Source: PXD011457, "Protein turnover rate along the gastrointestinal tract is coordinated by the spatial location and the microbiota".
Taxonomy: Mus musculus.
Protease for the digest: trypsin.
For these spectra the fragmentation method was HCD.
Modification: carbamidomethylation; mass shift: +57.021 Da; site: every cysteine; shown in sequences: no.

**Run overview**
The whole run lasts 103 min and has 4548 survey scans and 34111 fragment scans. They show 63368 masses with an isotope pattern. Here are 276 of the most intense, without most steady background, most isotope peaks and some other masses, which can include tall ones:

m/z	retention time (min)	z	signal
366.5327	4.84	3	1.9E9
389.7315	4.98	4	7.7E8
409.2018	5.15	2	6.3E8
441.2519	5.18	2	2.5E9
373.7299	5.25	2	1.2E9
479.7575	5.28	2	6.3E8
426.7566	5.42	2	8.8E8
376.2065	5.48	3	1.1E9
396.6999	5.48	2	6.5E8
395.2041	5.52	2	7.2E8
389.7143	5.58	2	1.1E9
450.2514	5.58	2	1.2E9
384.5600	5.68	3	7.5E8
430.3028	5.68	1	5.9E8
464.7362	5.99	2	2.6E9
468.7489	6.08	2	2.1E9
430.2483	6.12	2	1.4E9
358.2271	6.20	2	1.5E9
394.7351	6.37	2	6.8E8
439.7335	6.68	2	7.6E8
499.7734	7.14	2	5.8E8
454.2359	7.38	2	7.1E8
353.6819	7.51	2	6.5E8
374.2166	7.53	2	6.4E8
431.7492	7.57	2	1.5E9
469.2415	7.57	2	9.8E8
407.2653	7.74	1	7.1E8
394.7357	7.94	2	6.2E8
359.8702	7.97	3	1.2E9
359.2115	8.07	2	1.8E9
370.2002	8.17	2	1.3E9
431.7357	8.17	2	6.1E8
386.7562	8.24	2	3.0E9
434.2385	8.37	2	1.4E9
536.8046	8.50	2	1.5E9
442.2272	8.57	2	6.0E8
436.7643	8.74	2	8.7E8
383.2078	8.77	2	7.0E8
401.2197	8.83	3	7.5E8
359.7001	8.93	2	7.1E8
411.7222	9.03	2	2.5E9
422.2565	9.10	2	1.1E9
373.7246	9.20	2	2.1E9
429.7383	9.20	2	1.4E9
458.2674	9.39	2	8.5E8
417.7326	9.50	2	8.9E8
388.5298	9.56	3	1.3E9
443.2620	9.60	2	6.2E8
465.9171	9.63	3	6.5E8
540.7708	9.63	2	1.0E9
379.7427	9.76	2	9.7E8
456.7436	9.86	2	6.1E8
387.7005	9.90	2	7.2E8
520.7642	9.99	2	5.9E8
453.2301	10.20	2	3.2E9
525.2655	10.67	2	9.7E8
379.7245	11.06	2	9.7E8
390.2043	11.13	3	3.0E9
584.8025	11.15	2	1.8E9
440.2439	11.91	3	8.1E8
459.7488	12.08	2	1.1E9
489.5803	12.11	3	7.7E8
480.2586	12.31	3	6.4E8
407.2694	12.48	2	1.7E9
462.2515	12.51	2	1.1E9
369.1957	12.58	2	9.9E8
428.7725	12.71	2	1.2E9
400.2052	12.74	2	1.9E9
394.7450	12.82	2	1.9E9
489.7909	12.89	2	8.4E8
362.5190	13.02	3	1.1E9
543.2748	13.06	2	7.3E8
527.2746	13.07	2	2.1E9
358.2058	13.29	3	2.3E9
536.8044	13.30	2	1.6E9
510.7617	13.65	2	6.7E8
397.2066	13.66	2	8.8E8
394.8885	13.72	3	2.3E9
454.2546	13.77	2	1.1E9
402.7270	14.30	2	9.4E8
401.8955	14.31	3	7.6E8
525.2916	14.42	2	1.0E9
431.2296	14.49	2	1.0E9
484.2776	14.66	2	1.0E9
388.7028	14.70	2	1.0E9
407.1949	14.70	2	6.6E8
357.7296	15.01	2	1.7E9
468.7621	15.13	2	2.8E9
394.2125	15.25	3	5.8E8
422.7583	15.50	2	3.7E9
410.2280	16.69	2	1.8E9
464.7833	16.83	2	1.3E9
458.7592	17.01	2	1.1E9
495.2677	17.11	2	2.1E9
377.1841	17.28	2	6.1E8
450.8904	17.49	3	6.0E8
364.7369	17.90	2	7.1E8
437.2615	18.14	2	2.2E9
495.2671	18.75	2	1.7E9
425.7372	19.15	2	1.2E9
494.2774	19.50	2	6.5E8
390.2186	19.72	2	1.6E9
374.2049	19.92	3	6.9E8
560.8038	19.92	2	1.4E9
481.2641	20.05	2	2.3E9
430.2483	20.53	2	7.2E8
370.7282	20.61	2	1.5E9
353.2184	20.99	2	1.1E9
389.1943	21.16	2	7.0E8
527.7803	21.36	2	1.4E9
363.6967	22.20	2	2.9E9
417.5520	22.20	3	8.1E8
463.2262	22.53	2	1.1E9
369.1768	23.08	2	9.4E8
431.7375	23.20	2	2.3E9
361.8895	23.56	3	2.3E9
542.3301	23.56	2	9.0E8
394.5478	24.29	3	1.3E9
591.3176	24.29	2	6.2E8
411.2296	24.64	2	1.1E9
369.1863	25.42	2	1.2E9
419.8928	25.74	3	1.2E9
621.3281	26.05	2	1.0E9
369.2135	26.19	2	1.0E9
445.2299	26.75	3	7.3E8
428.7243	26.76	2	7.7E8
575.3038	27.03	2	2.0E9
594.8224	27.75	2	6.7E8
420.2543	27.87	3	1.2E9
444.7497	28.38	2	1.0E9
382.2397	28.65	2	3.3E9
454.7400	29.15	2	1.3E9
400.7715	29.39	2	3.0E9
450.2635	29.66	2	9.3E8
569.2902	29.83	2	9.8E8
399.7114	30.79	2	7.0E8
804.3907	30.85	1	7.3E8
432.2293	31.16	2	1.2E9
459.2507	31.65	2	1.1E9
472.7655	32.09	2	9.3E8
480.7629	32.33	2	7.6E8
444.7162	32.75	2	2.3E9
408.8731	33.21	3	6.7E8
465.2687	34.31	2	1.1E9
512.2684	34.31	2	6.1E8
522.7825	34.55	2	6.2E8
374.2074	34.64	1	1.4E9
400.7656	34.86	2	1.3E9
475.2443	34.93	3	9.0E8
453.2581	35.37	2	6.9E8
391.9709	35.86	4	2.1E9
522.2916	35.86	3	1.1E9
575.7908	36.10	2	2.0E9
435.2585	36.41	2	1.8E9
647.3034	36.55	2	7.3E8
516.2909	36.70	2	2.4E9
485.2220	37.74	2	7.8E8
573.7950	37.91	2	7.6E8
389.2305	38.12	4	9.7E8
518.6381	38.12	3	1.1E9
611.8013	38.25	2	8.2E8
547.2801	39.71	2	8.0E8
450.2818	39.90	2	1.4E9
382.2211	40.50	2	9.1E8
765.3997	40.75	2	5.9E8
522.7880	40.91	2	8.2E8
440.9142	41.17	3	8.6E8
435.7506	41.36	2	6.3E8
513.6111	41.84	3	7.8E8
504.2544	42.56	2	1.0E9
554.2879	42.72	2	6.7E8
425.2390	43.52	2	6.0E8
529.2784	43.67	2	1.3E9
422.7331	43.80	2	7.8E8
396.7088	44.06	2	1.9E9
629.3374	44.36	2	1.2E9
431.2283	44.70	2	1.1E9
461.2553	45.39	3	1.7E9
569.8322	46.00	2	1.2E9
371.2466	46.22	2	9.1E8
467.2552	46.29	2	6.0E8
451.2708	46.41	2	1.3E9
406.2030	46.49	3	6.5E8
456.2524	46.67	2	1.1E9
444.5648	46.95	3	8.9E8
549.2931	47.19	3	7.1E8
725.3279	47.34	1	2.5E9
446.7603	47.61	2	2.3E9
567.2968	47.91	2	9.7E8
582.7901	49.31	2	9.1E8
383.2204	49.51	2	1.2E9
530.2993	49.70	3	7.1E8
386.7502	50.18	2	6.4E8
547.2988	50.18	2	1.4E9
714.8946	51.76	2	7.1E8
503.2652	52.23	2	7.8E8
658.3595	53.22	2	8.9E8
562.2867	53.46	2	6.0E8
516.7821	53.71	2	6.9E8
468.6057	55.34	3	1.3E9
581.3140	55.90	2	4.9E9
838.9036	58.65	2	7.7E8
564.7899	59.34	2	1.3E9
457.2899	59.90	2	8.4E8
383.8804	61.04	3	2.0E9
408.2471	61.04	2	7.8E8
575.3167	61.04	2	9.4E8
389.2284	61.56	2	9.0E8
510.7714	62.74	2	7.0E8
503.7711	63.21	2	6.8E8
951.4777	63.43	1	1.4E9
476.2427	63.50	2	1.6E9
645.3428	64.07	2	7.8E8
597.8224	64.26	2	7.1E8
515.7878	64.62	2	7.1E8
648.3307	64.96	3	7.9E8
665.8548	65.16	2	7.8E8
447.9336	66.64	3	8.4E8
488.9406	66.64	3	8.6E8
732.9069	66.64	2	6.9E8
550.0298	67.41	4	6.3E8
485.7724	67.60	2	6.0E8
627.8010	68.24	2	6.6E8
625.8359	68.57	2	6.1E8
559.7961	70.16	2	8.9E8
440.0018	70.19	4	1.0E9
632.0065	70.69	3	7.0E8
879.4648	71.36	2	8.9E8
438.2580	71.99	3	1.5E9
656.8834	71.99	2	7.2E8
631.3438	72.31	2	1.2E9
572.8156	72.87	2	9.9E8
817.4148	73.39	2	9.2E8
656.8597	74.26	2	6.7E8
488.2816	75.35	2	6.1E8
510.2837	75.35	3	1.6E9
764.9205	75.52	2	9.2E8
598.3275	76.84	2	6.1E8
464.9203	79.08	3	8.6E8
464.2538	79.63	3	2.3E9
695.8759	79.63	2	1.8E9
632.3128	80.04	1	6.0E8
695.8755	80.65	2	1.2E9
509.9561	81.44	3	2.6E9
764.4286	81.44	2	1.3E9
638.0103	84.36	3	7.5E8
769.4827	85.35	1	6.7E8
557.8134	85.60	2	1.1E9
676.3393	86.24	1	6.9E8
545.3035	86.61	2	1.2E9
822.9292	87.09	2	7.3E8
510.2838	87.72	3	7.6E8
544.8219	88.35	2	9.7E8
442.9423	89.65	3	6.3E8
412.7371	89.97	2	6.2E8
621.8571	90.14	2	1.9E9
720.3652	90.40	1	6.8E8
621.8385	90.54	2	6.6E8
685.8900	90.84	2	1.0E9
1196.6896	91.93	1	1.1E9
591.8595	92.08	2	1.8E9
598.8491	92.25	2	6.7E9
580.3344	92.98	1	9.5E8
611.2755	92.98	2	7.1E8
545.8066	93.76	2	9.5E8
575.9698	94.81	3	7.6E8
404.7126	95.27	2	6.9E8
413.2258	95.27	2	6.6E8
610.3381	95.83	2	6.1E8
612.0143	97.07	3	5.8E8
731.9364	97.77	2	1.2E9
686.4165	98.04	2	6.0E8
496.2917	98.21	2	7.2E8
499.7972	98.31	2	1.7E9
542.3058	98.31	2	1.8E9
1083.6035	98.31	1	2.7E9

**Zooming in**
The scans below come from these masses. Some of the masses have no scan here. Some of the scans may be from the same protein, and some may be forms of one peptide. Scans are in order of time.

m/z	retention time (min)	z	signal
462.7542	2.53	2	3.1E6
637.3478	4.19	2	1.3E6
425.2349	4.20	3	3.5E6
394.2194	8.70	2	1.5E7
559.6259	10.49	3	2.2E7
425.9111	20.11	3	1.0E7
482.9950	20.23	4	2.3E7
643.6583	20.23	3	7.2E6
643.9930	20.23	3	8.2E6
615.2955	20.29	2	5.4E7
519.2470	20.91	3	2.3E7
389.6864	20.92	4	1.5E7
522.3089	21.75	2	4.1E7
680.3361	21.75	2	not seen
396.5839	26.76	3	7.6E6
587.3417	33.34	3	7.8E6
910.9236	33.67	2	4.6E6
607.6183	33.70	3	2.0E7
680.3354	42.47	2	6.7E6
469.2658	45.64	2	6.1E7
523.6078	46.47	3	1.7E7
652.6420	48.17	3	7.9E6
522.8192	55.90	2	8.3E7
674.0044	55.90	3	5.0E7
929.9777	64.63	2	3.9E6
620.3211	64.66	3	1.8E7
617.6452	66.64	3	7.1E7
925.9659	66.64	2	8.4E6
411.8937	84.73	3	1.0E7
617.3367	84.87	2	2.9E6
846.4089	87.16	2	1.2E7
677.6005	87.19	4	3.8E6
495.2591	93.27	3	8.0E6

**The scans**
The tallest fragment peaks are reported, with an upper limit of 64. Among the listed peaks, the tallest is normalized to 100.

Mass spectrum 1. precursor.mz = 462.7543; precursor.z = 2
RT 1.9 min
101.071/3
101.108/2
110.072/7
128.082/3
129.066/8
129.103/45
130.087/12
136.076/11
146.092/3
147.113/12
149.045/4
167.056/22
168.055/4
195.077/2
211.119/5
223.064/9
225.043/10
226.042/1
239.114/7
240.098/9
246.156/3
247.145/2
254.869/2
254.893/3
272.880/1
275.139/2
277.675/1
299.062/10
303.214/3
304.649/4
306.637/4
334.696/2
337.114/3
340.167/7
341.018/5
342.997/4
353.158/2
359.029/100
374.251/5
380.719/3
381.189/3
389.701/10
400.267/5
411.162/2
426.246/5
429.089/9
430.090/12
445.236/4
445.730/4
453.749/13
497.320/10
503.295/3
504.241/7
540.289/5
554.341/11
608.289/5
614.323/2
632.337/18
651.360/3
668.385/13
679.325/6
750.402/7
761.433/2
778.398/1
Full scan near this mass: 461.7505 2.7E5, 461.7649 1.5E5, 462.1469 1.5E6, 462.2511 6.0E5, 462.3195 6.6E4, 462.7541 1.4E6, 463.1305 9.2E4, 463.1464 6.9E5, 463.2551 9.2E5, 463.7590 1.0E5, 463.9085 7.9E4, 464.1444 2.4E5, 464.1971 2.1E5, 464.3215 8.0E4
Top hit: QQNGPPRK
Confidence: 99%
Alternative assignments: -
Explained peaks: a_1 (101.071) | immonium K (101.108) | y_1-H2O (129.103) | y_1-NH3 (130.087) | y_1 (147.113) | b_2-H2O (239.114) | b_2-NH3 (240.098) | y_5 2+ (277.675) | y_2 (303.214) | y_6 2+ (334.696) | b_3-H2O (353.158) | b_7-NH3 2+ (381.189) | b_7 2+ (389.701) | y_3 (400.267) | b_4-NH3 (411.162) | precursor-H2O 2+ (453.749) | y_4 (497.320) | y_5 (554.341) | y_6-NH3 (651.360) | y_6 (668.385) | a_7 (750.402) | b_7 (778.398)

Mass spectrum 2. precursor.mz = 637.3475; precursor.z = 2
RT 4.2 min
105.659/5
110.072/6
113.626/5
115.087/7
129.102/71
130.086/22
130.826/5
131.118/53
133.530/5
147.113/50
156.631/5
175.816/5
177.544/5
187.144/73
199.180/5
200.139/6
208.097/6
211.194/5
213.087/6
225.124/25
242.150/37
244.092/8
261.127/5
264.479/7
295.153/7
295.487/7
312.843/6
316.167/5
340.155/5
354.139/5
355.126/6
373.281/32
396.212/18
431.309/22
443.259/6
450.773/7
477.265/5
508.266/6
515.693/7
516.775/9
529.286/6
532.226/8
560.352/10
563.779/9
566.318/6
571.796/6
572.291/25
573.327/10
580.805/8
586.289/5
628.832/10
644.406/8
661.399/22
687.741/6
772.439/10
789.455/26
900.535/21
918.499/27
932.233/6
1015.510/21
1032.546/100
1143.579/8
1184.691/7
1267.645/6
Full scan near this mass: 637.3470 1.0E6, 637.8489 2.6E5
Top hit: LQNEQTERKK
Confidence: 99%
Alternative assignments: -
Explained peaks: y_1-H2O (129.102) | y_1-NH3 (130.086) | y_1 (147.113) | b_2-NH3 (225.124) | b_2 (242.150) | internal-NE (244.092) | y_3 (431.309) | y_8-NH3 2+ (508.266) | y_8 2+ (516.775) | y_4 (560.352) | y_9-H2O 2+ (571.796) | y_9-NH3 2+ (572.291) | y_9 2+ (580.805) | precursor-NH3 2+ (628.832) | y_5 (661.399) | y_6 (789.455) | y_7 (918.499) | y_8-NH3 (1015.510) | y_8 (1032.546) | y_9-NH3 (1143.579)

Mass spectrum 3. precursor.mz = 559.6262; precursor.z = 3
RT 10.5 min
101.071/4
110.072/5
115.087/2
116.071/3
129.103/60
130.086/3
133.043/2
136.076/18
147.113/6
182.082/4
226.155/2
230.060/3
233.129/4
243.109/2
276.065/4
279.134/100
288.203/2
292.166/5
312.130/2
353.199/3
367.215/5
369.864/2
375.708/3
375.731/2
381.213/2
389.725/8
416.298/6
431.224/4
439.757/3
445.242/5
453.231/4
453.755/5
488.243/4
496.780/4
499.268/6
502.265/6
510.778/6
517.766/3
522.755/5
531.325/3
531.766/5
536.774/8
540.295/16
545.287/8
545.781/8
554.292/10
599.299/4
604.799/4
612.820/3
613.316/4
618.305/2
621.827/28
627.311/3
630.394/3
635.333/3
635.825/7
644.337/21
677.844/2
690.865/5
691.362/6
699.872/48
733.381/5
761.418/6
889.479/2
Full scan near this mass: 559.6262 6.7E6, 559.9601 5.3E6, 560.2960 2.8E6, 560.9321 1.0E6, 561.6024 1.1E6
Top hit: VSRR[+28.0313]GGHQNSYKPY
Confidence: 40%
Alternative assignments: VSR[+28.0313]RGGHQNSYKPY (40%)
These differ only in where the modification sits.
Explained peaks under the best match: immonium Q (101.071) | immonium H (110.072) | immonium Y (136.076) | y_1 (182.082) | internal-KP (226.155) | internal-QN (243.109) | y_2 (279.134) | internal-YK (292.166) | b_7-NH3 2+ (381.213) | b_7 2+ (389.725) | b_8-NH3 2+ (445.242) | b_8 2+ (453.755) | b_9-NH3 2+ (502.265) | b_9 2+ (510.778) | b_10-H2O 2+ (545.287) | b_10-NH3 2+ (545.781) | b_10 2+ (554.292) | b_11-NH3 2+ (627.311) | b_11 2+ (635.825) | b_12-H2O 2+ (690.865) | b_12-NH3 2+ (691.362) | b_12 2+ (699.872) | b_7-NH3 (761.418) | b_8-NH3 (889.479)

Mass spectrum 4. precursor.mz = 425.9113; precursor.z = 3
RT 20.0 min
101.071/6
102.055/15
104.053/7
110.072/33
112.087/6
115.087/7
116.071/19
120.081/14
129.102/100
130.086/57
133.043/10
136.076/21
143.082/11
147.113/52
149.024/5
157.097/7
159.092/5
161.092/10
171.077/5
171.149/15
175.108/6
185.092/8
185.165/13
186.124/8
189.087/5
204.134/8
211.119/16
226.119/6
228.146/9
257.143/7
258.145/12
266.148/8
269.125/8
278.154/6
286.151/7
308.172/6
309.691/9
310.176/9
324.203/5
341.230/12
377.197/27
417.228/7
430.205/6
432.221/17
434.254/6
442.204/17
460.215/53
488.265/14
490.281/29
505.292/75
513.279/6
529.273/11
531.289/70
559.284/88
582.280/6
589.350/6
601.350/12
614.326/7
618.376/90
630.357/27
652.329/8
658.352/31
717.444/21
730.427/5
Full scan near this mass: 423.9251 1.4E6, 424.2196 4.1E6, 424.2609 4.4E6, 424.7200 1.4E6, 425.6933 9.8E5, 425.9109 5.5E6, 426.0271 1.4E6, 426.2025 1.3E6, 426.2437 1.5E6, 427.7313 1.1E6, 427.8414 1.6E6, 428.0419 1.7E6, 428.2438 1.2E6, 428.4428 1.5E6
Top hit: ERSSVVIARMK
Confidence: 99%
Alternative assignments: -
Explained peaks: a_1 (102.055) | immonium M (104.053) | immonium R-NH3 (112.087) | y_1-H2O (129.102) | y_1-NH3 (130.086) | y_1 (147.113) | internal-AR (228.146) | b_2-NH3 (269.125) | y_2 (278.154) | b_2 (286.151) | y_5 2+ (309.691) | internal-IAR (341.230) | y_3-NH3 (417.228) | a_4 (432.221) | y_3 (434.254) | b_4-H2O (442.204) | b_4 (460.215) | y_4-NH3 (488.265) | y_4 (505.292) | a_5 (531.289) | b_5 (559.284) | y_5-NH3 (601.350) | y_5 (618.376) | a_6 (630.357) | b_6 (658.352) | y_6 (717.444)

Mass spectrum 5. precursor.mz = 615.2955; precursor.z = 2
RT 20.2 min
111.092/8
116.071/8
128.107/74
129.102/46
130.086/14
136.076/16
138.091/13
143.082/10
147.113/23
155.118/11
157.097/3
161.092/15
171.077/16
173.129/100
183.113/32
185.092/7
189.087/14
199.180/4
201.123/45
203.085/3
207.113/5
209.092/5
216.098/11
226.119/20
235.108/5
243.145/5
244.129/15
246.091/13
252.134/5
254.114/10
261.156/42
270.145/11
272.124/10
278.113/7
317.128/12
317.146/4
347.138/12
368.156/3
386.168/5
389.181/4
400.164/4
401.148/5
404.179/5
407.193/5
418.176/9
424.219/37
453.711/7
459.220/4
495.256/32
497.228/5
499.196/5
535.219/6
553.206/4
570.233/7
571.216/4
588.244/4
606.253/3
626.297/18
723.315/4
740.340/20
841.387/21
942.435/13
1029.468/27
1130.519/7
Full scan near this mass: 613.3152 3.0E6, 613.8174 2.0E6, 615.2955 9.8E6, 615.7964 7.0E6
Top hit: VTSTTNMAYNK
Confidence: 99%
Alternative assignments: -
Explained peaks: y_1-H2O (129.102) | y_1-NH3 (130.086) | immonium Y (136.076) | y_1 (147.113) | internal-TS-CO (161.092) | internal-TS-H2O (171.077) | a_2 (173.129) | b_2-H2O (183.113) | internal-TS (189.087) | b_2 (201.123) | internal-MA (203.085) | internal-AY-CO (207.113) | internal-TN (216.098) | internal-AY (235.108) | y_2-H2O (243.145) | y_2-NH3 (244.129) | internal-NM (246.091) | y_2 (261.156) | b_3-H2O (270.145) | internal-YN (278.113) | internal-NMA (317.128) | internal-TTN (317.146) | internal-TNM (347.138) | internal-STTN (404.179) | y_3-NH3 (407.193) | internal-TNMA (418.176) | y_3 (424.219) | y_4 (495.256) | y_5 (626.297) | y_6-NH3 (723.315) | y_6 (740.340) | y_7 (841.387) | y_8 (942.435) | y_9 (1029.468) | y_10 (1130.519)

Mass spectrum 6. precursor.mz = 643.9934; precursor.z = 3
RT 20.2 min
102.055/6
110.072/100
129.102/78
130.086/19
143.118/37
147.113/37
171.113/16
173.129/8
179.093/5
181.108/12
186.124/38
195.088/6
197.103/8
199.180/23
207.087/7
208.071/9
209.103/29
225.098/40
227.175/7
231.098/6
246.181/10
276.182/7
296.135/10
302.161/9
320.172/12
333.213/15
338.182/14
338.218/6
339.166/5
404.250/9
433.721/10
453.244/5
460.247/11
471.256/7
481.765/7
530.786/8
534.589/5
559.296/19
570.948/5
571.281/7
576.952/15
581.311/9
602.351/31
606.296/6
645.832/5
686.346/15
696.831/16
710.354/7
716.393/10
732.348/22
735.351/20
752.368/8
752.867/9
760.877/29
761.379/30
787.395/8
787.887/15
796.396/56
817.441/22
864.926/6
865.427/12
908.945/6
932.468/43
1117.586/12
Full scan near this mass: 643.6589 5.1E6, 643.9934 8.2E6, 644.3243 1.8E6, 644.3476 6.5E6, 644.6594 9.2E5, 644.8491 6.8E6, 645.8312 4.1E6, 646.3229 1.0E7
Top hit: ISHATEELETCRQRAK as its M+1 isotope
Confidence: 99%
Alternative assignments: -
Explained peaks: immonium E (102.055) | immonium H (110.072) | y_1-H2O (129.102) | y_1-NH3 (130.086) | y_1 (147.113) | a_2 (173.129) | internal-SHA (296.135) | b_3-H2O (320.172) | b_3 (338.182) | y_7 2+ (460.247) | y_14 3+ (576.952) | y_9 2+ (581.311) | y_10 2+ (645.832) | y_11 2+ (710.354) | y_12-NH3 2+ (752.368) | y_12-NH3 2+ 13C (752.867) | y_12 2+ (760.877) | y_12 2+ 13C (761.379) | y_13-H2O 2+ (787.395) | y_13-NH3 2+ (787.887) | y_13 2+ (796.396) | y_14 2+ (864.926) | y_14 2+ 13C (865.427)

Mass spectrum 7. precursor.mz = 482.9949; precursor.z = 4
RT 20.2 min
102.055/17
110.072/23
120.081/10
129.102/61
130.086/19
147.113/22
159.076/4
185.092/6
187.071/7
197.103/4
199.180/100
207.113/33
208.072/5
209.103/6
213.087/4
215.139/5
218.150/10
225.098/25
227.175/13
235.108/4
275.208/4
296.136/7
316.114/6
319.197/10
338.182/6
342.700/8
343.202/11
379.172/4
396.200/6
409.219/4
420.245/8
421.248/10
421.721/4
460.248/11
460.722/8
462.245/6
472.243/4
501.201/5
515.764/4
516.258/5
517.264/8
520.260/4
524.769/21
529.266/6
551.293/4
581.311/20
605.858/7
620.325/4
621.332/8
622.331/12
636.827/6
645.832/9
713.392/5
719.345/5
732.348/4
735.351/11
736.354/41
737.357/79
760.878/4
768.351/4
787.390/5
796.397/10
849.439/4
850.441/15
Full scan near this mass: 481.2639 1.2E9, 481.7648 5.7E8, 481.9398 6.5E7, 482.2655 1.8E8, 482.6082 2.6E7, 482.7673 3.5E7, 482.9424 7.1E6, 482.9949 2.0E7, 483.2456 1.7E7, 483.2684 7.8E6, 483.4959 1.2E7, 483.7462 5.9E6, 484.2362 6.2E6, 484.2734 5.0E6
Top hit: ISHATEELETCRQRAK
Confidence: 99%
Alternative assignments: -
Explained peaks: immonium E (102.055) | immonium H (110.072) | y_1-H2O (129.102) | y_1-NH3 (130.086) | y_1 (147.113) | y_2 (218.150) | internal-SHA (296.136) | b_3 (338.182) | b_4 (409.219) | y_7 2+ (460.248) | y_8-H2O 2+ (515.764) | y_8-NH3 2+ (516.258) | y_8 2+ (524.769) | y_9 2+ (581.311) | y_10-H2O 2+ (636.827) | y_10 2+ (645.832) | y_12 2+ (760.878) | b_7 (768.351) | y_13-H2O 2+ (787.390) | y_13 2+ (796.397)

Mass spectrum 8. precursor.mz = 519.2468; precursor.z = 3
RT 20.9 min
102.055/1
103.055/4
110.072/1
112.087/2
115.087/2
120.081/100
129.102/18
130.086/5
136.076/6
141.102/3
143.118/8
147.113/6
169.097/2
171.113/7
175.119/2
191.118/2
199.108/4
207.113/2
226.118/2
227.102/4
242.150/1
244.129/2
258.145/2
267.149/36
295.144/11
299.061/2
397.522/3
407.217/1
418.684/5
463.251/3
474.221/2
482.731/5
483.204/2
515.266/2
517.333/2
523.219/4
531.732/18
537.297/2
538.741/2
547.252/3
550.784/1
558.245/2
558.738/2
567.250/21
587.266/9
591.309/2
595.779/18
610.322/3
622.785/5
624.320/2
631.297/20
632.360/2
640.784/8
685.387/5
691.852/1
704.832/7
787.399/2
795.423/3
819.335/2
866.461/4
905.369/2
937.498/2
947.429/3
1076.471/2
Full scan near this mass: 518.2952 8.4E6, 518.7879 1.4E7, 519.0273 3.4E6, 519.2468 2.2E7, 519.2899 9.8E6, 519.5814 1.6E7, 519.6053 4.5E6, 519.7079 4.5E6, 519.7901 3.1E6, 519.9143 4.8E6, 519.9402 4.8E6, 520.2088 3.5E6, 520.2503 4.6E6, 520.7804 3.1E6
Top hit: FFAPECGRCQRK
Confidence: 99%
Alternative assignments: -
Explained peaks: immonium E (102.055) | immonium R-NH3 (112.087) | immonium F (120.081) | y_1-H2O (129.102) | y_1-NH3 (130.086) | internal-AP-CO (141.102) | y_1 (147.113) | internal-AP (169.097) | internal-PE-CO (199.108) | internal-PE (227.102) | a_2 (267.149) | b_2 (295.144) | y_9 3+ (397.522) | y_7 2+ (482.731) | y_8-NH3 2+ (538.741) | y_8 2+ (547.252) | y_9-NH3 2+ (587.266) | y_9 2+ (595.779) | y_10-NH3 2+ (622.785) | y_10 2+ (631.297) | y_11 2+ (704.832) | y_6-NH3 (787.399) | y_8-NH3 (1076.471)
Probable second peptide in the scan: VAAYDKLEK, 2+, precursor 518.79. Ions: b_2 (171.113) | b_3 (242.150) | y_4 (517.333) | y_5 (632.360) | y_6 (795.423) | y_7 (866.461) | y_8 (937.498)

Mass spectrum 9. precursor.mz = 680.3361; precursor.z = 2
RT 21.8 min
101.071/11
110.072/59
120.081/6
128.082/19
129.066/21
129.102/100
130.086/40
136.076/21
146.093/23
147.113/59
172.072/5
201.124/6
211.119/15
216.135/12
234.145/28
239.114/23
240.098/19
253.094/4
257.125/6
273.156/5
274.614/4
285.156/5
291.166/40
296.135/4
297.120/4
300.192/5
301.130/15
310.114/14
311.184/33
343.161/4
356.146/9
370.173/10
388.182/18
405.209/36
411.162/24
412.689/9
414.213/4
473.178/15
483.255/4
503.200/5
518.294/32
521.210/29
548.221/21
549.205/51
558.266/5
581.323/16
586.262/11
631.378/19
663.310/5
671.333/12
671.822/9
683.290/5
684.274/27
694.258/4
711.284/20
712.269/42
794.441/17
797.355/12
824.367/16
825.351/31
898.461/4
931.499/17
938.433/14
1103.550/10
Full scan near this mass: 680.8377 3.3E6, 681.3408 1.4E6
Top hit: QQGDHYILNGSK
Confidence: 99%
Alternative assignments: -
Explained peaks: a_1 (101.071) | immonium H (110.072) | y_1-H2O (129.102) | y_1-NH3 (130.086) | immonium Y (136.076) | y_1 (147.113) | internal-NG (172.072) | y_2-H2O (216.135) | y_2 (234.145) | b_2-H2O (239.114) | b_2-NH3 (240.098) | internal-DH (253.094) | b_2 (257.125) | y_3-H2O (273.156) | internal-LNG (285.156) | y_3 (291.166) | b_3-H2O (296.135) | b_3-NH3 (297.120) | internal-HY (301.130) | internal-GDH (310.114) | b_6-H2O 2+ (356.146) | y_4-NH3 (388.182) | y_4 (405.209) | b_4-H2O (411.162) | b_7-H2O 2+ (412.689) | internal-HYI (414.213) | internal-GDHY (473.178) | y_5 (518.294) | b_5-H2O (548.221) | b_5-NH3 (549.205) | y_6 (631.378) | precursor-H2O 2+ (671.333) | precursor-NH3 2+ (671.822) | b_6-H2O (711.284) | b_6-NH3 (712.269) | y_7 (794.441) | b_7-H2O (824.367) | b_7-NH3 (825.351) | y_8 (931.499) | b_8-NH3 (938.433) | y_10 (1103.550)

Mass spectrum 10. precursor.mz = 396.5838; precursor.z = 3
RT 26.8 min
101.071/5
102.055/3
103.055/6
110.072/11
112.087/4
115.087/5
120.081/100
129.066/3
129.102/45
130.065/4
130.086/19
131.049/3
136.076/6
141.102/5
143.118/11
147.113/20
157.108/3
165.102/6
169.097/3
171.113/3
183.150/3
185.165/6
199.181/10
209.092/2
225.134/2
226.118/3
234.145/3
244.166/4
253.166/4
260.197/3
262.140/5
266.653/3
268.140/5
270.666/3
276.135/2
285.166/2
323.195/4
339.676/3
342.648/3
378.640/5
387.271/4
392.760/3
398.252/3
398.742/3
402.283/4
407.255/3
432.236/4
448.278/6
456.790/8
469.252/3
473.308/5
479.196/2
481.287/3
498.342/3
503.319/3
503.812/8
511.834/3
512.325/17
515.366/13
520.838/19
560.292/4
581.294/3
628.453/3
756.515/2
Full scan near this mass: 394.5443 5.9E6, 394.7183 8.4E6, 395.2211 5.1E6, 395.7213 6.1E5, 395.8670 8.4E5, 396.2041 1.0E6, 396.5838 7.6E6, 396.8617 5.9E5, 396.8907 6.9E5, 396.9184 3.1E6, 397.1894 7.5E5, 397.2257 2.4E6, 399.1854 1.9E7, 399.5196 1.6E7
Top hit: FQRQILRVK
Confidence: 99%
Alternative assignments: -
Explained peaks: immonium Q (101.071) | immonium R-NH3 (112.087) | immonium F (120.081) | y_1-H2O (129.102) | y_1-NH3 (130.086) | y_1 (147.113) | b_2 (276.135) | internal-QR (285.166) | internal-RQI (398.252) | y_3 (402.283) | b_3 (432.236) | y_4-NH3 (498.342) | y_8-NH3 2+ (512.325) | y_4 (515.366) | y_8 2+ (520.838) | b_4 (560.292) | y_5 (628.453) | y_6 (756.515)

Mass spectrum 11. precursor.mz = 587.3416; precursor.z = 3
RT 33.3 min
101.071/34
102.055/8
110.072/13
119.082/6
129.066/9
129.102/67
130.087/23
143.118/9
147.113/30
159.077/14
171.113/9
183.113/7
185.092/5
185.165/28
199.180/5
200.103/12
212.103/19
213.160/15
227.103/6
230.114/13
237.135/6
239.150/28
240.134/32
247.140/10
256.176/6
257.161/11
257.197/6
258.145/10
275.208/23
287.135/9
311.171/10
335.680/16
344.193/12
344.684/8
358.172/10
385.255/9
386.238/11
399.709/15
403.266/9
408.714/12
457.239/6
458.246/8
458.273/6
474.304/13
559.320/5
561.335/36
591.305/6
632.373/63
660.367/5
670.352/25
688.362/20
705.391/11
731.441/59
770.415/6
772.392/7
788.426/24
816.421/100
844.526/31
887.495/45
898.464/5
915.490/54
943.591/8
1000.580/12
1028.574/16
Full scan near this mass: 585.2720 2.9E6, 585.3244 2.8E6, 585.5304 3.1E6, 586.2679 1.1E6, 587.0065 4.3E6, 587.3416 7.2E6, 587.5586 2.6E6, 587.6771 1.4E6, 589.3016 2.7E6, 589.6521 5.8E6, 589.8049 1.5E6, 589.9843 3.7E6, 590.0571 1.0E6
Top hit: VRTTETQVLVASAQKK as its M+1 isotope
Confidence: 99%
Alternative assignments: -
Explained peaks: immonium Q (101.071) | immonium E (102.055) | y_1-H2O (129.102) | y_1-NH3 (130.087) | internal-VA-CO (143.118) | y_1 (147.113) | internal-AS (159.077) | internal-VA (171.113) | internal-VL-CO (185.165) | internal-AQ (200.103) | internal-TQ-H2O (212.103) | internal-VL (213.160) | internal-TQ (230.114) | b_2-NH3 (239.150) | internal-VAS-H2O (240.134) | b_2 (256.176) | internal-QK (257.161) | y_2-H2O (257.197) | internal-VAS (258.145) | y_2 (275.208) | internal-SAQ (287.135) | b_6-H2O 2+ (335.680) | b_6 2+ (344.684) | internal-ASAQ (358.172) | y_3-H2O (385.255) | y_3-NH3 (386.238) | b_7-H2O 2+ (399.709) | y_3 (403.266) | b_7 2+ (408.714) | b_8 2+ (458.246) | b_4 (458.273) | y_4 (474.304) | y_5 (561.335) | y_6 (632.373) | a_6 (660.367) | b_6-H2O (670.352) | b_6 (688.362) | y_7 (731.441) | a_7 (788.426) | b_7 (816.421) | y_8 (844.526) | a_8 (887.495) | b_8-NH3 (898.464) | b_8 (915.490) | y_9 (943.591) | a_9 (1000.580) | b_9 (1028.574)

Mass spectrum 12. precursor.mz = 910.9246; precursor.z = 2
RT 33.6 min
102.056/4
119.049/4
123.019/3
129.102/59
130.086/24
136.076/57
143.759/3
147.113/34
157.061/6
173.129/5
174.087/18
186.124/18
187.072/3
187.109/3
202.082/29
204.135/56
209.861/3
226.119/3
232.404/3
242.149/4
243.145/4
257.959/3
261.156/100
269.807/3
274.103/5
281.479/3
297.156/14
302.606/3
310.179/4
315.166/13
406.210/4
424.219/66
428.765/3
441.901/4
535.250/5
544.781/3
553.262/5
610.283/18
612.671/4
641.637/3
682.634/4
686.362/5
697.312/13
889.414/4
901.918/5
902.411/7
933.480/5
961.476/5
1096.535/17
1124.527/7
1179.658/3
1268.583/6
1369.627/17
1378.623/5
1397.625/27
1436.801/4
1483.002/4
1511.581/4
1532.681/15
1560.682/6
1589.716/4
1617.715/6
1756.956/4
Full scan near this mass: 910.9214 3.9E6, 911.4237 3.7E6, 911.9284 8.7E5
Top hit: NSIQSRTSSYSGEYGGK
Confidence: 99%
Alternative assignments: -
Explained peaks: immonium E (102.056) | y_1-H2O (129.102) | y_1-NH3 (130.086) | immonium Y (136.076) | y_1 (147.113) | a_2 (174.087) | y_2-H2O (186.124) | internal-GE (187.072) | y_2-NH3 (187.109) | b_2 (202.082) | y_2 (204.135) | internal-IQ (242.149) | y_3-H2O (243.145) | y_3 (261.156) | internal-SGE (274.103) | b_3-H2O (297.156) | b_3 (315.166) | y_4-H2O (406.210) | y_4 (424.219) | y_5-H2O (535.250) | y_5 (553.262) | y_6 (610.283) | b_6 (686.362) | y_7 (697.312) | precursor-H2O 2+ (901.918) | precursor-NH3 2+ (902.411) | a_9 (933.480) | b_9 (961.476) | a_10 (1096.535) | b_10 (1124.527) | b_12 (1268.583) | a_13 (1369.627) | y_13 (1378.623) | b_13 (1397.625) | b_14 (1560.682) | a_15 (1589.716) | b_15 (1617.715)

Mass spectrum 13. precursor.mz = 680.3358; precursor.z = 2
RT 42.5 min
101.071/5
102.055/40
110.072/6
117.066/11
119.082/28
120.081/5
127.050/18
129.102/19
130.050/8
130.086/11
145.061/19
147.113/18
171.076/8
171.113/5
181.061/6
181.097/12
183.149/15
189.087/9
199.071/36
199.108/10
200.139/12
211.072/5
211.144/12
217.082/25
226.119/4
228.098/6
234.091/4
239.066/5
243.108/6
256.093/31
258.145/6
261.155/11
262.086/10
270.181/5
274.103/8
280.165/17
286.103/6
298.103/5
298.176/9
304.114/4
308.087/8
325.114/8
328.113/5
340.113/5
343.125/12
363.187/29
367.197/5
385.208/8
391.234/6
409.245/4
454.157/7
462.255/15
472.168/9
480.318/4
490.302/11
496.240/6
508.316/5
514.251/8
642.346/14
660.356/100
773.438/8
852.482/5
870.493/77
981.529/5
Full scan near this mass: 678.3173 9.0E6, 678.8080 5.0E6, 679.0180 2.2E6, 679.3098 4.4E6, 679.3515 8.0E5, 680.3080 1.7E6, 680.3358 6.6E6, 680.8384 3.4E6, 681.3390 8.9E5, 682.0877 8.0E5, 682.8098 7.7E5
Top hit: GSESEPLPTVSEK
Confidence: 99%
Alternative assignments: -
Explained peaks: immonium E (102.055) | a_2 (117.066) | b_2-H2O (127.050) | y_1-H2O (129.102) | y_1-NH3 (130.086) | b_2 (145.061) | y_1 (147.113) | internal-PT-CO (171.113) | internal-PT-H2O (181.097) | internal-PL-CO (183.149) | internal-SE-CO (189.087) | internal-SE-H2O (199.071) | internal-PT (199.108) | internal-PL (211.144) | internal-SE (217.082) | b_3-H2O (256.093) | y_2-H2O (258.145) | b_3 (274.103) | internal-PTV-H2O (280.165) | internal-SES-H2O (286.103) | internal-PTV (298.176) | internal-SES (304.114) | b_4-H2O (343.125) | y_3 (363.187) | internal-PTVS (385.208) | internal-PLPT (409.245) | y_4 (462.255) | b_5-H2O (472.168) | internal-PLPTV (508.316) | internal-PTVSE (514.251) | y_6-H2O (642.346) | y_6 (660.356) | y_7 (773.438) | y_8-H2O (852.482) | y_8 (870.493) | y_9-H2O (981.529)

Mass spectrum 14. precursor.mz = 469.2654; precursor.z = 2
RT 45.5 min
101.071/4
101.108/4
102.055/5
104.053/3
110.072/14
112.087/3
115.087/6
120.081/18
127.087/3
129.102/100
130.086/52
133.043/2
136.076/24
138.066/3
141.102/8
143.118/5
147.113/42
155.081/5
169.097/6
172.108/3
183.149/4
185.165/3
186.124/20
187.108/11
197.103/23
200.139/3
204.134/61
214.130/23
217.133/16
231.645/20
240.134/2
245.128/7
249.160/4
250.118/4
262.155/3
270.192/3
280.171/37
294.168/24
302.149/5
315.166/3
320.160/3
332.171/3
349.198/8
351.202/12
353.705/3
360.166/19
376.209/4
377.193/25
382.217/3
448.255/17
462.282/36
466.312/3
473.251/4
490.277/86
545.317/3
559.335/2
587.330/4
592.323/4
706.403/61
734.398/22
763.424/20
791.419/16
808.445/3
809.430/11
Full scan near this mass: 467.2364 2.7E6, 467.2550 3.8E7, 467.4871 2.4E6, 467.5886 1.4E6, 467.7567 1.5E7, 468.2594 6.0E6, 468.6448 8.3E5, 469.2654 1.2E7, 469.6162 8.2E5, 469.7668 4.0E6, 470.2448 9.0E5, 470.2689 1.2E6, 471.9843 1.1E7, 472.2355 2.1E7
Top hit: GRYLPFGK
Confidence: 99%
Alternative assignments: -
Explained peaks: immonium K (101.108) | immonium R-NH3 (112.087) | immonium F (120.081) | y_1-H2O (129.102) | y_1-NH3 (130.086) | immonium Y (136.076) | y_1 (147.113) | y_2-H2O (186.124) | y_2-NH3 (187.108) | b_2-NH3 (197.103) | y_2 (204.134) | b_2 (214.130) | internal-PF-CO (217.133) | internal-PF (245.128) | b_5 2+ (294.168) | internal-PFG (302.149) | a_3 (349.198) | y_3 (351.202) | b_3-NH3 (360.166) | b_3 (377.193) | y_4 (448.255) | a_4 (462.282) | b_4-NH3 (473.251) | b_4 (490.277) | a_5 (559.335) | b_5 (587.330) | a_6 (706.403) | b_6 (734.398) | a_7 (763.424) | b_7 (791.419)

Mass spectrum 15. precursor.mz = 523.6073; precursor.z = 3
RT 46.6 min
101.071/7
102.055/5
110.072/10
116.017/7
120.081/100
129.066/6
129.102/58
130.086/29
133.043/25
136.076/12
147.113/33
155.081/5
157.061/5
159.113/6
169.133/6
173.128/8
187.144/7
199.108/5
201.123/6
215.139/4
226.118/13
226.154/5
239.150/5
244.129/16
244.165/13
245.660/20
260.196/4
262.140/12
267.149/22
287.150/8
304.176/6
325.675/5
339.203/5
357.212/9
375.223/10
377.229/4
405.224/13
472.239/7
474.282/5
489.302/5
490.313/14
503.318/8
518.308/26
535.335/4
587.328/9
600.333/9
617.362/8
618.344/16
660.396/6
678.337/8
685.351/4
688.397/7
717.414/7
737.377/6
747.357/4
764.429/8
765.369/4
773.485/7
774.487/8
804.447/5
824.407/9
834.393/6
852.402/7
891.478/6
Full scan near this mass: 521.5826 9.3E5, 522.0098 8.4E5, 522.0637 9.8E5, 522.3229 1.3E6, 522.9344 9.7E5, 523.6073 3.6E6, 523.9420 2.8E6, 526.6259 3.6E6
Top hit: FRTICSSVDKLDK
Confidence: 99%
Alternative assignments: -
Explained peaks: immonium F (120.081) | y_1-H2O (129.102) | y_1-NH3 (130.086) | immonium C(cam) (133.043) | y_1 (147.113) | internal-TI-CO (187.144) | internal-TI (215.139) | y_2-H2O (244.129) | y_2 (262.140) | b_2-NH3 (287.150) | b_2 (304.176) | y_3-H2O (357.212) | y_3 (375.223) | a_3 (377.229) | b_3 (405.224) | internal-DKLD (472.239) | a_4 (490.313) | y_4 (503.318) | b_4 (518.308) | y_5-H2O (600.333) | y_5 (618.344) | b_5 (678.337) | y_6 (717.414) | a_6 (737.377) | b_6-H2O (747.357) | b_6 (765.369) | y_7 (804.447) | a_7 (824.407) | b_7-H2O (834.393) | b_7 (852.402) | y_8 (891.478)

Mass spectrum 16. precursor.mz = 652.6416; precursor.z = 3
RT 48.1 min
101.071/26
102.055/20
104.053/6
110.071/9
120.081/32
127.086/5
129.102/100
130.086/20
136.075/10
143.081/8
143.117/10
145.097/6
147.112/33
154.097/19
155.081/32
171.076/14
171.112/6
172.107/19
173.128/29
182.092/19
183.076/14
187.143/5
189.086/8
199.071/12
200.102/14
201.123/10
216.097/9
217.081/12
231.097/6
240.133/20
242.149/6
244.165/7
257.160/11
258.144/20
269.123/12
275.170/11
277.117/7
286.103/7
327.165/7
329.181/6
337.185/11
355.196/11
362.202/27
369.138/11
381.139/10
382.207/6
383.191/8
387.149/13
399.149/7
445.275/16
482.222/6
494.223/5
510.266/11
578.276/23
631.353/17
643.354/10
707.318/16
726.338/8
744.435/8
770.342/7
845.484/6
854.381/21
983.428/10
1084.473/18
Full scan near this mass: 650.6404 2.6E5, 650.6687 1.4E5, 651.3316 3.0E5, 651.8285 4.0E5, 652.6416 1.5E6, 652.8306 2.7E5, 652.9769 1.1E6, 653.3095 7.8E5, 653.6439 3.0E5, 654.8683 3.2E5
Top hit: QASLQSEKTEFESESQK
Confidence: 90%
Alternative assignments: -
Explained peaks: a_1 (101.071) | immonium E (102.055) | immonium F (120.081) | y_1-H2O (129.102) | y_1-NH3 (130.086) | y_1 (147.112) | a_2 (172.107) | internal-SL-CO (173.128) | b_2-H2O (182.092) | b_2-NH3 (183.076) | internal-SE-CO (189.086) | internal-SE-H2O (199.071) | b_2 (200.102) | internal-SL (201.123) | internal-QS (216.097) | internal-SE (217.081) | internal-TE (231.097) | internal-LQ (242.149) | y_2-H2O (257.160) | y_2-NH3 (258.144) | b_3-H2O (269.123) | y_2 (275.170) | internal-EF (277.117) | internal-SLQ (329.181) | y_3 (362.202) | b_4-H2O (382.207) | b_4-NH3 (383.191) | b_5-H2O (510.266) | y_5 (578.276) | y_6 (707.318) | b_7-H2O (726.338) | y_13-NH3 2+ (770.342) | y_7 (854.381) | y_8 (983.428) | y_9 (1084.473)

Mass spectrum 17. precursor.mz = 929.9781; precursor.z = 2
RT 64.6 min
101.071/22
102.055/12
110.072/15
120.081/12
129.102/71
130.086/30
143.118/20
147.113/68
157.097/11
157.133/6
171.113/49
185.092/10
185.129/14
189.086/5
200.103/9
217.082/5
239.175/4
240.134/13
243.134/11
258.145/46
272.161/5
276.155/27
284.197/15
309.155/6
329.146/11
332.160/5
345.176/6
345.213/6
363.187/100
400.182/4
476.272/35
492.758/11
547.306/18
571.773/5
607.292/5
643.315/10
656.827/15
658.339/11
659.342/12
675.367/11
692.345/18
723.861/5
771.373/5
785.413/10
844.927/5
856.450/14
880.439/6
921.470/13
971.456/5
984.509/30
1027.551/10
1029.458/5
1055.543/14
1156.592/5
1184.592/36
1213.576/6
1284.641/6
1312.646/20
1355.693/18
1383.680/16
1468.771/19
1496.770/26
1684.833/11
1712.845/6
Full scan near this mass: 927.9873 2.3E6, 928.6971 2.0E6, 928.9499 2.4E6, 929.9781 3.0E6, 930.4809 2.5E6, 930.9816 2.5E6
Top hit: VALEESRAQAEQALSEK
Confidence: 99%
Alternative assignments: -
Explained peaks: immonium Q (101.071) | immonium E (102.055) | y_1-H2O (129.102) | y_1-NH3 (130.086) | a_2 (143.118) | y_1 (147.113) | internal-AL-CO (157.133) | b_2 (171.113) | internal-AL (185.129) | internal-ES-CO (189.086) | internal-AQ (200.103) | internal-ES (217.082) | internal-LE (243.134) | y_2-H2O (258.145) | internal-ALS (272.161) | y_2 (276.155) | b_3 (284.197) | internal-QAE (329.146) | y_3-H2O (345.176) | y_3 (363.187) | internal-AQAE (400.182) | y_4 (476.272) | b_9 2+ (492.758) | y_5 (547.306) | b_12 2+ (656.827) | y_6-NH3 (658.339) | y_12 2+ (659.342) | y_6 (675.367) | b_13 2+ (692.345) | y_13 2+ (723.861) | b_7 (785.413) | y_15 2+ (844.927) | b_8 (856.450) | y_16 2+ (880.439) | precursor-NH3 2+ (921.470) | b_9 (984.509) | a_10 (1027.551) | b_10 (1055.543) | a_11 (1156.592) | b_11 (1184.592) | b_12 (1312.646) | a_13 (1355.693) | b_13 (1383.680) | a_14 (1468.771) | b_14 (1496.770) | b_16 (1712.845)

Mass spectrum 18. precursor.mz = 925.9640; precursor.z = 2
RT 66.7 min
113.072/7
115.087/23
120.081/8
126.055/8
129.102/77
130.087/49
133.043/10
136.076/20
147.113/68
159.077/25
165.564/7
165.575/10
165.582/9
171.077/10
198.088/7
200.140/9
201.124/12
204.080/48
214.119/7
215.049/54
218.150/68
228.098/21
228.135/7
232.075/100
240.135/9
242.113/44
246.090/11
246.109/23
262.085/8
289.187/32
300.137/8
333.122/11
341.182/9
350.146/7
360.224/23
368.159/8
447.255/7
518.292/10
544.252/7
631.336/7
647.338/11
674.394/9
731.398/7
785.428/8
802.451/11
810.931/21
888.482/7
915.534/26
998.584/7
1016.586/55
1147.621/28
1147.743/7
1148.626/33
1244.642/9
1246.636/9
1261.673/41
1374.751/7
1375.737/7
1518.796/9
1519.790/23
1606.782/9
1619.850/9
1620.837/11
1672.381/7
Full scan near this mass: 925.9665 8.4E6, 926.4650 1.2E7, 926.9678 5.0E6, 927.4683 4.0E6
Top hit: ACTGSLNMTLQRASAAAK
Confidence: 99%
Alternative assignments: -
Explained peaks: y_1-H2O (129.102) | y_1-NH3 (130.087) | immonium C(cam) (133.043) | y_1 (147.113) | internal-TG (159.077) | y_2-H2O (200.140) | y_2-NH3 (201.124) | a_2 (204.080) | internal-AAA (214.119) | y_2 (218.150) | internal-TGS-H2O (228.098) | internal-LN (228.135) | b_2 (232.075) | internal-NM (246.090) | internal-TGS (246.109) | internal-CT (262.085) | y_3 (289.187) | b_3 (333.122) | y_4 (360.224) | y_5 (447.255) | y_6 (518.292) | y_12 2+ (631.336) | y_7 (674.394) | y_14 2+ (731.398) | y_8-NH3 (785.428) | y_8 (802.451) | y_9 (915.534) | y_10 (1016.586) | y_11 (1147.621) | y_11 13C (1148.626) | y_12-NH3 (1244.642) | y_12 (1261.673) | y_13 (1374.751) | y_15 (1518.796) | y_16 (1619.850)

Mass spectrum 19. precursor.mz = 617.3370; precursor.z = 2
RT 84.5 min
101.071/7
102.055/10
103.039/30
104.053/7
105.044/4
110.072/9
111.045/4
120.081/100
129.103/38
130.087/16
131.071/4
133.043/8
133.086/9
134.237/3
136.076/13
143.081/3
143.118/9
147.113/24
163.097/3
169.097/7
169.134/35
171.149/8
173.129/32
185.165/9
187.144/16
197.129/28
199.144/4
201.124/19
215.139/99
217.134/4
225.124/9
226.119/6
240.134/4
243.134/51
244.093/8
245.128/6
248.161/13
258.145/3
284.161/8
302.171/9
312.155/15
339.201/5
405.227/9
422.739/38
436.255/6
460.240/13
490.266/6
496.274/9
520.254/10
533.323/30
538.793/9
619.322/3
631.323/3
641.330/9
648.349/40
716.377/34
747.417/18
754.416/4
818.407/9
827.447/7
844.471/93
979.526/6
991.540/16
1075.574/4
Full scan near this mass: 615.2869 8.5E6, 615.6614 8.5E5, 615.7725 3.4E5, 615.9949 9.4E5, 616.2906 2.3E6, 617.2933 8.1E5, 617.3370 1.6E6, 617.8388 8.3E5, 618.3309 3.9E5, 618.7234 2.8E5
Top hit: ELFPVDVMRK
Confidence: 99%
Alternative assignments: -
Explained peaks: a_1 (102.055) | immonium M (104.053) | immonium F (120.081) | y_1-H2O (129.103) | y_1-NH3 (130.087) | y_1 (147.113) | internal-PV-CO (169.134) | internal-PV (197.129) | a_2 (215.139) | internal-FP-CO (217.134) | b_2-H2O (225.124) | b_2 (243.134) | internal-FP (245.128) | internal-PVD (312.155) | y_7 2+ (422.739) | y_8 2+ (496.274) | y_4 (533.323) | y_5-NH3 (631.323) | y_5 (648.349) | y_6 (747.417) | y_7-NH3 (827.447) | y_7 (844.471) | y_8 (991.540)

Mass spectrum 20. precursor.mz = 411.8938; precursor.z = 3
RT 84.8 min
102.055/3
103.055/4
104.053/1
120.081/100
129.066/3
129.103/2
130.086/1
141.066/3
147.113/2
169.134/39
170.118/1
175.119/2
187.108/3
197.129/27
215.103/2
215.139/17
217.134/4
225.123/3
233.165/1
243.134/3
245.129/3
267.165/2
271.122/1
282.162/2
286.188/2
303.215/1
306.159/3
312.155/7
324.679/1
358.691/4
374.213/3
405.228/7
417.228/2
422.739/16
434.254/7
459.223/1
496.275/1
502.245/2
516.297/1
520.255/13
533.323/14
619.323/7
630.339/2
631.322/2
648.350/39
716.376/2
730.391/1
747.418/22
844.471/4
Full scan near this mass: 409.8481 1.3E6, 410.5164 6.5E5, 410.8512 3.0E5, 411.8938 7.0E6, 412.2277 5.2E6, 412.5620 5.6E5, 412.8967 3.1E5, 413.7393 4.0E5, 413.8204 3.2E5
Same neutral mass as scan 19, in a different charge state and at about the same time. Recurring here: that scan's b_2, y_1, y_4, y_5, y_6, y_7, y_7 2+ and y_8 2+.
Top hit: ELFPVDVMRK
Confidence: 99%
Alternative assignments: -
Explained peaks: a_1 (102.055) | immonium M (104.053) | immonium F (120.081) | y_1-H2O (129.103) | y_1-NH3 (130.086) | y_1 (147.113) | internal-PV-CO (169.134) | internal-VD-CO (187.108) | internal-PV (197.129) | internal-VD (215.103) | a_2 (215.139) | internal-FP-CO (217.134) | b_2-H2O (225.123) | b_2 (243.134) | internal-FP (245.129) | y_4 2+ (267.165) | y_7 3+ (282.162) | y_2-NH3 (286.188) | y_2 (303.215) | internal-PVD (312.155) | y_5 2+ (324.679) | y_6 2+ (374.213) | y_3-NH3 (417.228) | y_7 2+ (422.739) | y_3 (434.254) | internal-FPVD (459.223) | y_8 2+ (496.275) | internal-DVMR (502.245) | y_4-NH3 (516.297) | y_4 (533.323) | y_5-H2O (630.339) | y_5-NH3 (631.322) | y_5 (648.350) | y_6-NH3 (730.391) | y_6 (747.418) | y_7 (844.471)

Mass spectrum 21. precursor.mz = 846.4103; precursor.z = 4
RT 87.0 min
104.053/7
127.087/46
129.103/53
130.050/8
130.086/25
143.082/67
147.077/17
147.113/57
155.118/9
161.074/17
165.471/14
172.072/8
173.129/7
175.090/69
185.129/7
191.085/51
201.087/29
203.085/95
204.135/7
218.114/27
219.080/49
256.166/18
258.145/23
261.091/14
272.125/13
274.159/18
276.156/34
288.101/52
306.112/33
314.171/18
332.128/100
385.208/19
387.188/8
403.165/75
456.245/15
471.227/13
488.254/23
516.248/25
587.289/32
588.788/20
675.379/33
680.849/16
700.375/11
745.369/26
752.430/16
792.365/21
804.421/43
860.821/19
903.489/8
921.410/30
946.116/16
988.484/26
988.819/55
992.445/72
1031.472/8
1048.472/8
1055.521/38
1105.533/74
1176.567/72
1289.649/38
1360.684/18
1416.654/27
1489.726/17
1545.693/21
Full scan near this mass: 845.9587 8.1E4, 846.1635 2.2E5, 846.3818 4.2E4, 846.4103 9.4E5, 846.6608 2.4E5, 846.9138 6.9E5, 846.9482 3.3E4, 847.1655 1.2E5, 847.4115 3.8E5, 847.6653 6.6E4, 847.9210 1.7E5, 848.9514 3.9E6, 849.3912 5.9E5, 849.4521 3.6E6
Top hit: SMSLPSYRPLTSGDNRESMSPANVEAARETK as its M+1 isotope
Confidence: 90%
Alternative assignments: -
Explained peaks: immonium M (104.053) | y_1-H2O (129.103) | y_1-NH3 (130.086) | y_1 (147.113) | a_2 (191.085) | b_2 (219.080) | internal-EAA (272.125) | b_3-H2O (288.101) | b_3 (306.112) | internal-SLPS (385.208) | internal-SMSP (403.165) | internal-PLTSG (456.245) | a_5 (488.254) | b_5 (516.248) | y_6 (675.379) | y_7 (804.421) | y_8 (903.489) | y_27 3+ (988.484) | y_27 3+ 13C (988.819) | b_27-NH3 2+ (1416.654)

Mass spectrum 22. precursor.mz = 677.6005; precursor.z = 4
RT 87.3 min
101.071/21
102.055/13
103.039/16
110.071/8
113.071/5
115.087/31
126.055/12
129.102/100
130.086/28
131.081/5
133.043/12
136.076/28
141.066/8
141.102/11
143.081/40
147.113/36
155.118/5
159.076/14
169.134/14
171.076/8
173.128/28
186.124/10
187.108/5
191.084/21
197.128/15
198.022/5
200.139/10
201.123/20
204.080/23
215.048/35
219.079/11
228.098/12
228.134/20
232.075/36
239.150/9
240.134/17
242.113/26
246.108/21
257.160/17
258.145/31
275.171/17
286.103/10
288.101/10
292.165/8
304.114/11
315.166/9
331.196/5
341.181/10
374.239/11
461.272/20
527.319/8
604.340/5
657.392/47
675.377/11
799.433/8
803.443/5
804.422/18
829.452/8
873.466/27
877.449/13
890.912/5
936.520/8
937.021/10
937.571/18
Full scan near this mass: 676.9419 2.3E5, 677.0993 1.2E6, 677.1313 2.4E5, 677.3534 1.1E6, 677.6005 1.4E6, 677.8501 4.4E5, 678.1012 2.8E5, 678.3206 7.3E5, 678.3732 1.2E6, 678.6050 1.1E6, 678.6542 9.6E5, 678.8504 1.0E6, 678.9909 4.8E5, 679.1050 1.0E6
Top hit: ACTGSLNMTLQRASAAAKSEPVSVQK as its M+2 isotope
Confidence: 85%
Alternative assignments: -
Explained peaks: immonium Q (101.071) | immonium E (102.055) | y_1-H2O (129.102) | y_1-NH3 (130.086) | immonium C(cam) (133.043) | y_1 (147.113) | a_2 (204.080) | internal-TGS-H2O (228.098) | b_2 (232.075) | internal-TGS (246.108) | y_2-H2O (257.160) | y_2-NH3 (258.145) | y_2 (275.171) | internal-SLN (315.166) | y_3 (374.239) | y_4 (461.272) | y_6 (657.392) | y_8 (873.466)

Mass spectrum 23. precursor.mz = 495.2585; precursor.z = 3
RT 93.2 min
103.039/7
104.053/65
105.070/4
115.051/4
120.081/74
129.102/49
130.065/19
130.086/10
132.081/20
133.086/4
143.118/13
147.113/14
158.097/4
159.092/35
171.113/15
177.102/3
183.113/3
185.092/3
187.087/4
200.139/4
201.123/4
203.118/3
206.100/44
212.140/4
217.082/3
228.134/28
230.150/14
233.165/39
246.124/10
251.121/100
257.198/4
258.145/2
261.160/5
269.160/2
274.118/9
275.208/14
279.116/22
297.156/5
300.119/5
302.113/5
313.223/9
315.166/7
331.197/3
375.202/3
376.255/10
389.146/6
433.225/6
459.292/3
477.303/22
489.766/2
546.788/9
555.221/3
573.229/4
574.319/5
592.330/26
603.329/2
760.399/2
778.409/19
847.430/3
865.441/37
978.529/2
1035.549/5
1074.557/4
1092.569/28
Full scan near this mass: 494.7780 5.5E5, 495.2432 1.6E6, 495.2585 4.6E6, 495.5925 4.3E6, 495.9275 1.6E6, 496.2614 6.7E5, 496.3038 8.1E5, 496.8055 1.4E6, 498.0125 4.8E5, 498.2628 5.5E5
Top hit: MFIGGLSWDTTKK
Confidence: 99%
Alternative assignments: -
Explained peaks: immonium M (104.053) | internal-GG (115.051) | immonium F (120.081) | y_1-H2O (129.102) | y_1-NH3 (130.086) | internal-IG-CO (143.118) | y_1 (147.113) | immonium W (159.092) | internal-IG (171.113) | internal-LS-H2O (183.113) | internal-LS (201.123) | internal-DT (217.082) | internal-IGG (228.134) | y_4-H2O 2+ (230.150) | internal-FI-CO (233.165) | internal-SW-CO (246.124) | a_2 (251.121) | y_2-H2O (257.198) | internal-GLS (258.145) | internal-FI (261.160) | internal-SW (274.118) | y_2 (275.208) | b_2 (279.116) | internal-WD (302.113) | internal-GGLS (315.166) | internal-TTK (331.197) | internal-FIGG (375.202) | y_3 (376.255) | internal-SWD (389.146) | y_7 2+ (433.225) | y_4-H2O (459.292) | y_4 (477.303) | y_8 2+ (489.766) | y_10 2+ (546.788) | y_5-H2O (574.319) | y_5 (592.330) | y_11 2+ (603.329) | y_6-H2O (760.399) | y_6 (778.409) | y_7-H2O (847.430) | y_7 (865.441) | y_8 (978.529) | y_9 (1035.549) | y_10-H2O (1074.557) | y_10 (1092.569)

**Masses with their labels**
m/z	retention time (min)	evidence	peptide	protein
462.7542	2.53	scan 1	QQNGPPRK	Pdlim5
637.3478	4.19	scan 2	LQNEQTERKK	Ktn1
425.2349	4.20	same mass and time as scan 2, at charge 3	LQNEQTERKK	Ktn1
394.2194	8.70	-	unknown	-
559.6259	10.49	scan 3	VSRR[+28.0313]GGHQNSYKPY (site uncertain)	Hnrnpd
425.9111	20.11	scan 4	ERSSVVIARMK	Ktn1
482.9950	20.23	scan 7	ISHATEELETCRQRAK	Mia2
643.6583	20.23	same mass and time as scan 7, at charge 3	ISHATEELETCRQRAK	Mia2
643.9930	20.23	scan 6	ISHATEELETCRQRAK as its M+1 isotope	Mia2
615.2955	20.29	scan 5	VTSTTNMAYNK	Pdlim5
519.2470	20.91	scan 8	FFAPECGRCQRK	Pdlim5
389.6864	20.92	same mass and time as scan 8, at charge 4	FFAPECGRCQRK	Pdlim5
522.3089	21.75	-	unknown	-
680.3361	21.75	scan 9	QQGDHYILNGSK	Acad8
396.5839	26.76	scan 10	FQRQILRVK	Rras2
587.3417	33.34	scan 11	VRTTETQVLVASAQKK as its M+1 isotope	Hars1
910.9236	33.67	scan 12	NSIQSRTSSYSGEYGGK	Zg16
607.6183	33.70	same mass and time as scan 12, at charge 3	NSIQSRTSSYSGEYGGK	Zg16
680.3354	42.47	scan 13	GSESEPLPTVSEK	Rab11fip1
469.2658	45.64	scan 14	GRYLPFGK	Zg16
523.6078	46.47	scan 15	FRTICSSVDKLDK	Hars1
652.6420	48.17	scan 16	QASLQSEKTEFESESQK	Mia2
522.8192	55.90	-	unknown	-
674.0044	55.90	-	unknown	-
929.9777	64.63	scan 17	VALEESRAQAEQALSEK	Mia2
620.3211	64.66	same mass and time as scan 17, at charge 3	VALEESRAQAEQALSEK	Mia2
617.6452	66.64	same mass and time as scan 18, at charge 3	ACTGSLNMTLQRASAAAK	Pdlim5
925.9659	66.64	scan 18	ACTGSLNMTLQRASAAAK	Pdlim5
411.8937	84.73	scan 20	ELFPVDVMRK	Acad8
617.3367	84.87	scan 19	ELFPVDVMRK	Acad8
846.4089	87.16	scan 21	SMSLPSYRPLTSGDNRESMSPANVEAARETK as its M+1 isotope	Rab11fip1
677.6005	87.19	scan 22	ACTGSLNMTLQRASAAAKSEPVSVQK as its M+2 isotope	Pdlim5
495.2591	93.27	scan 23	MFIGGLSWDTTKK	Hnrnpd

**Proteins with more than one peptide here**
- Scans 1, 5, 8, 18 and 22: 5 peptides of PDZ and LIM domain protein 5 (Pdlim5, Q8CI51). These scans cover residues 72-97, 117-127, 234-241 and 469-480 of its 591 residues.
- Scans 2 and 4: 2 peptides of Kinectin (Ktn1, Q61595). These scans cover residues 370-380 and 1245-1254 of its 1327 residues.
- Scans 3 and 23: 2 peptides of Heterogeneous nuclear ribonucleoprotein D0 (Hnrnpd, Q60668). These scans cover residues 99-111 and 342-355 of its 355 residues.
- Scans 6, 7, 16 and 17: 3 peptides of Melanoma inhibitory activity protein 2 (Mia2, Q91ZV0). These scans cover residues 841-857, 956-972 and 1016-1031 of its 1396 residues.
- Scans 9, 19 and 20: 2 peptides of Isobutyryl-CoA dehydrogenase, mitochondrial (Acad8, Q9D7B6). These scans cover residues 69-78 and 176-187 of its 413 residues.
- Scans 11 and 15: 2 peptides of Histidine--tRNA ligase, cytoplasmic (Hars1, Q61035). These scans cover residues 231-243 and 404-419 of its 509 residues.
- Scans 12 and 14: 2 peptides of Zymogen granule membrane protein 16 (Zg16, Q8K0C5). These scans cover residues 17-33 and 115-122 of its 167 residues.
- Scans 13 and 21: 2 peptides of Rab11 family-interacting protein 1 (Rab11fip1, Q9D620). These scans cover residues 393-423 and 449-461 of its 645 residues.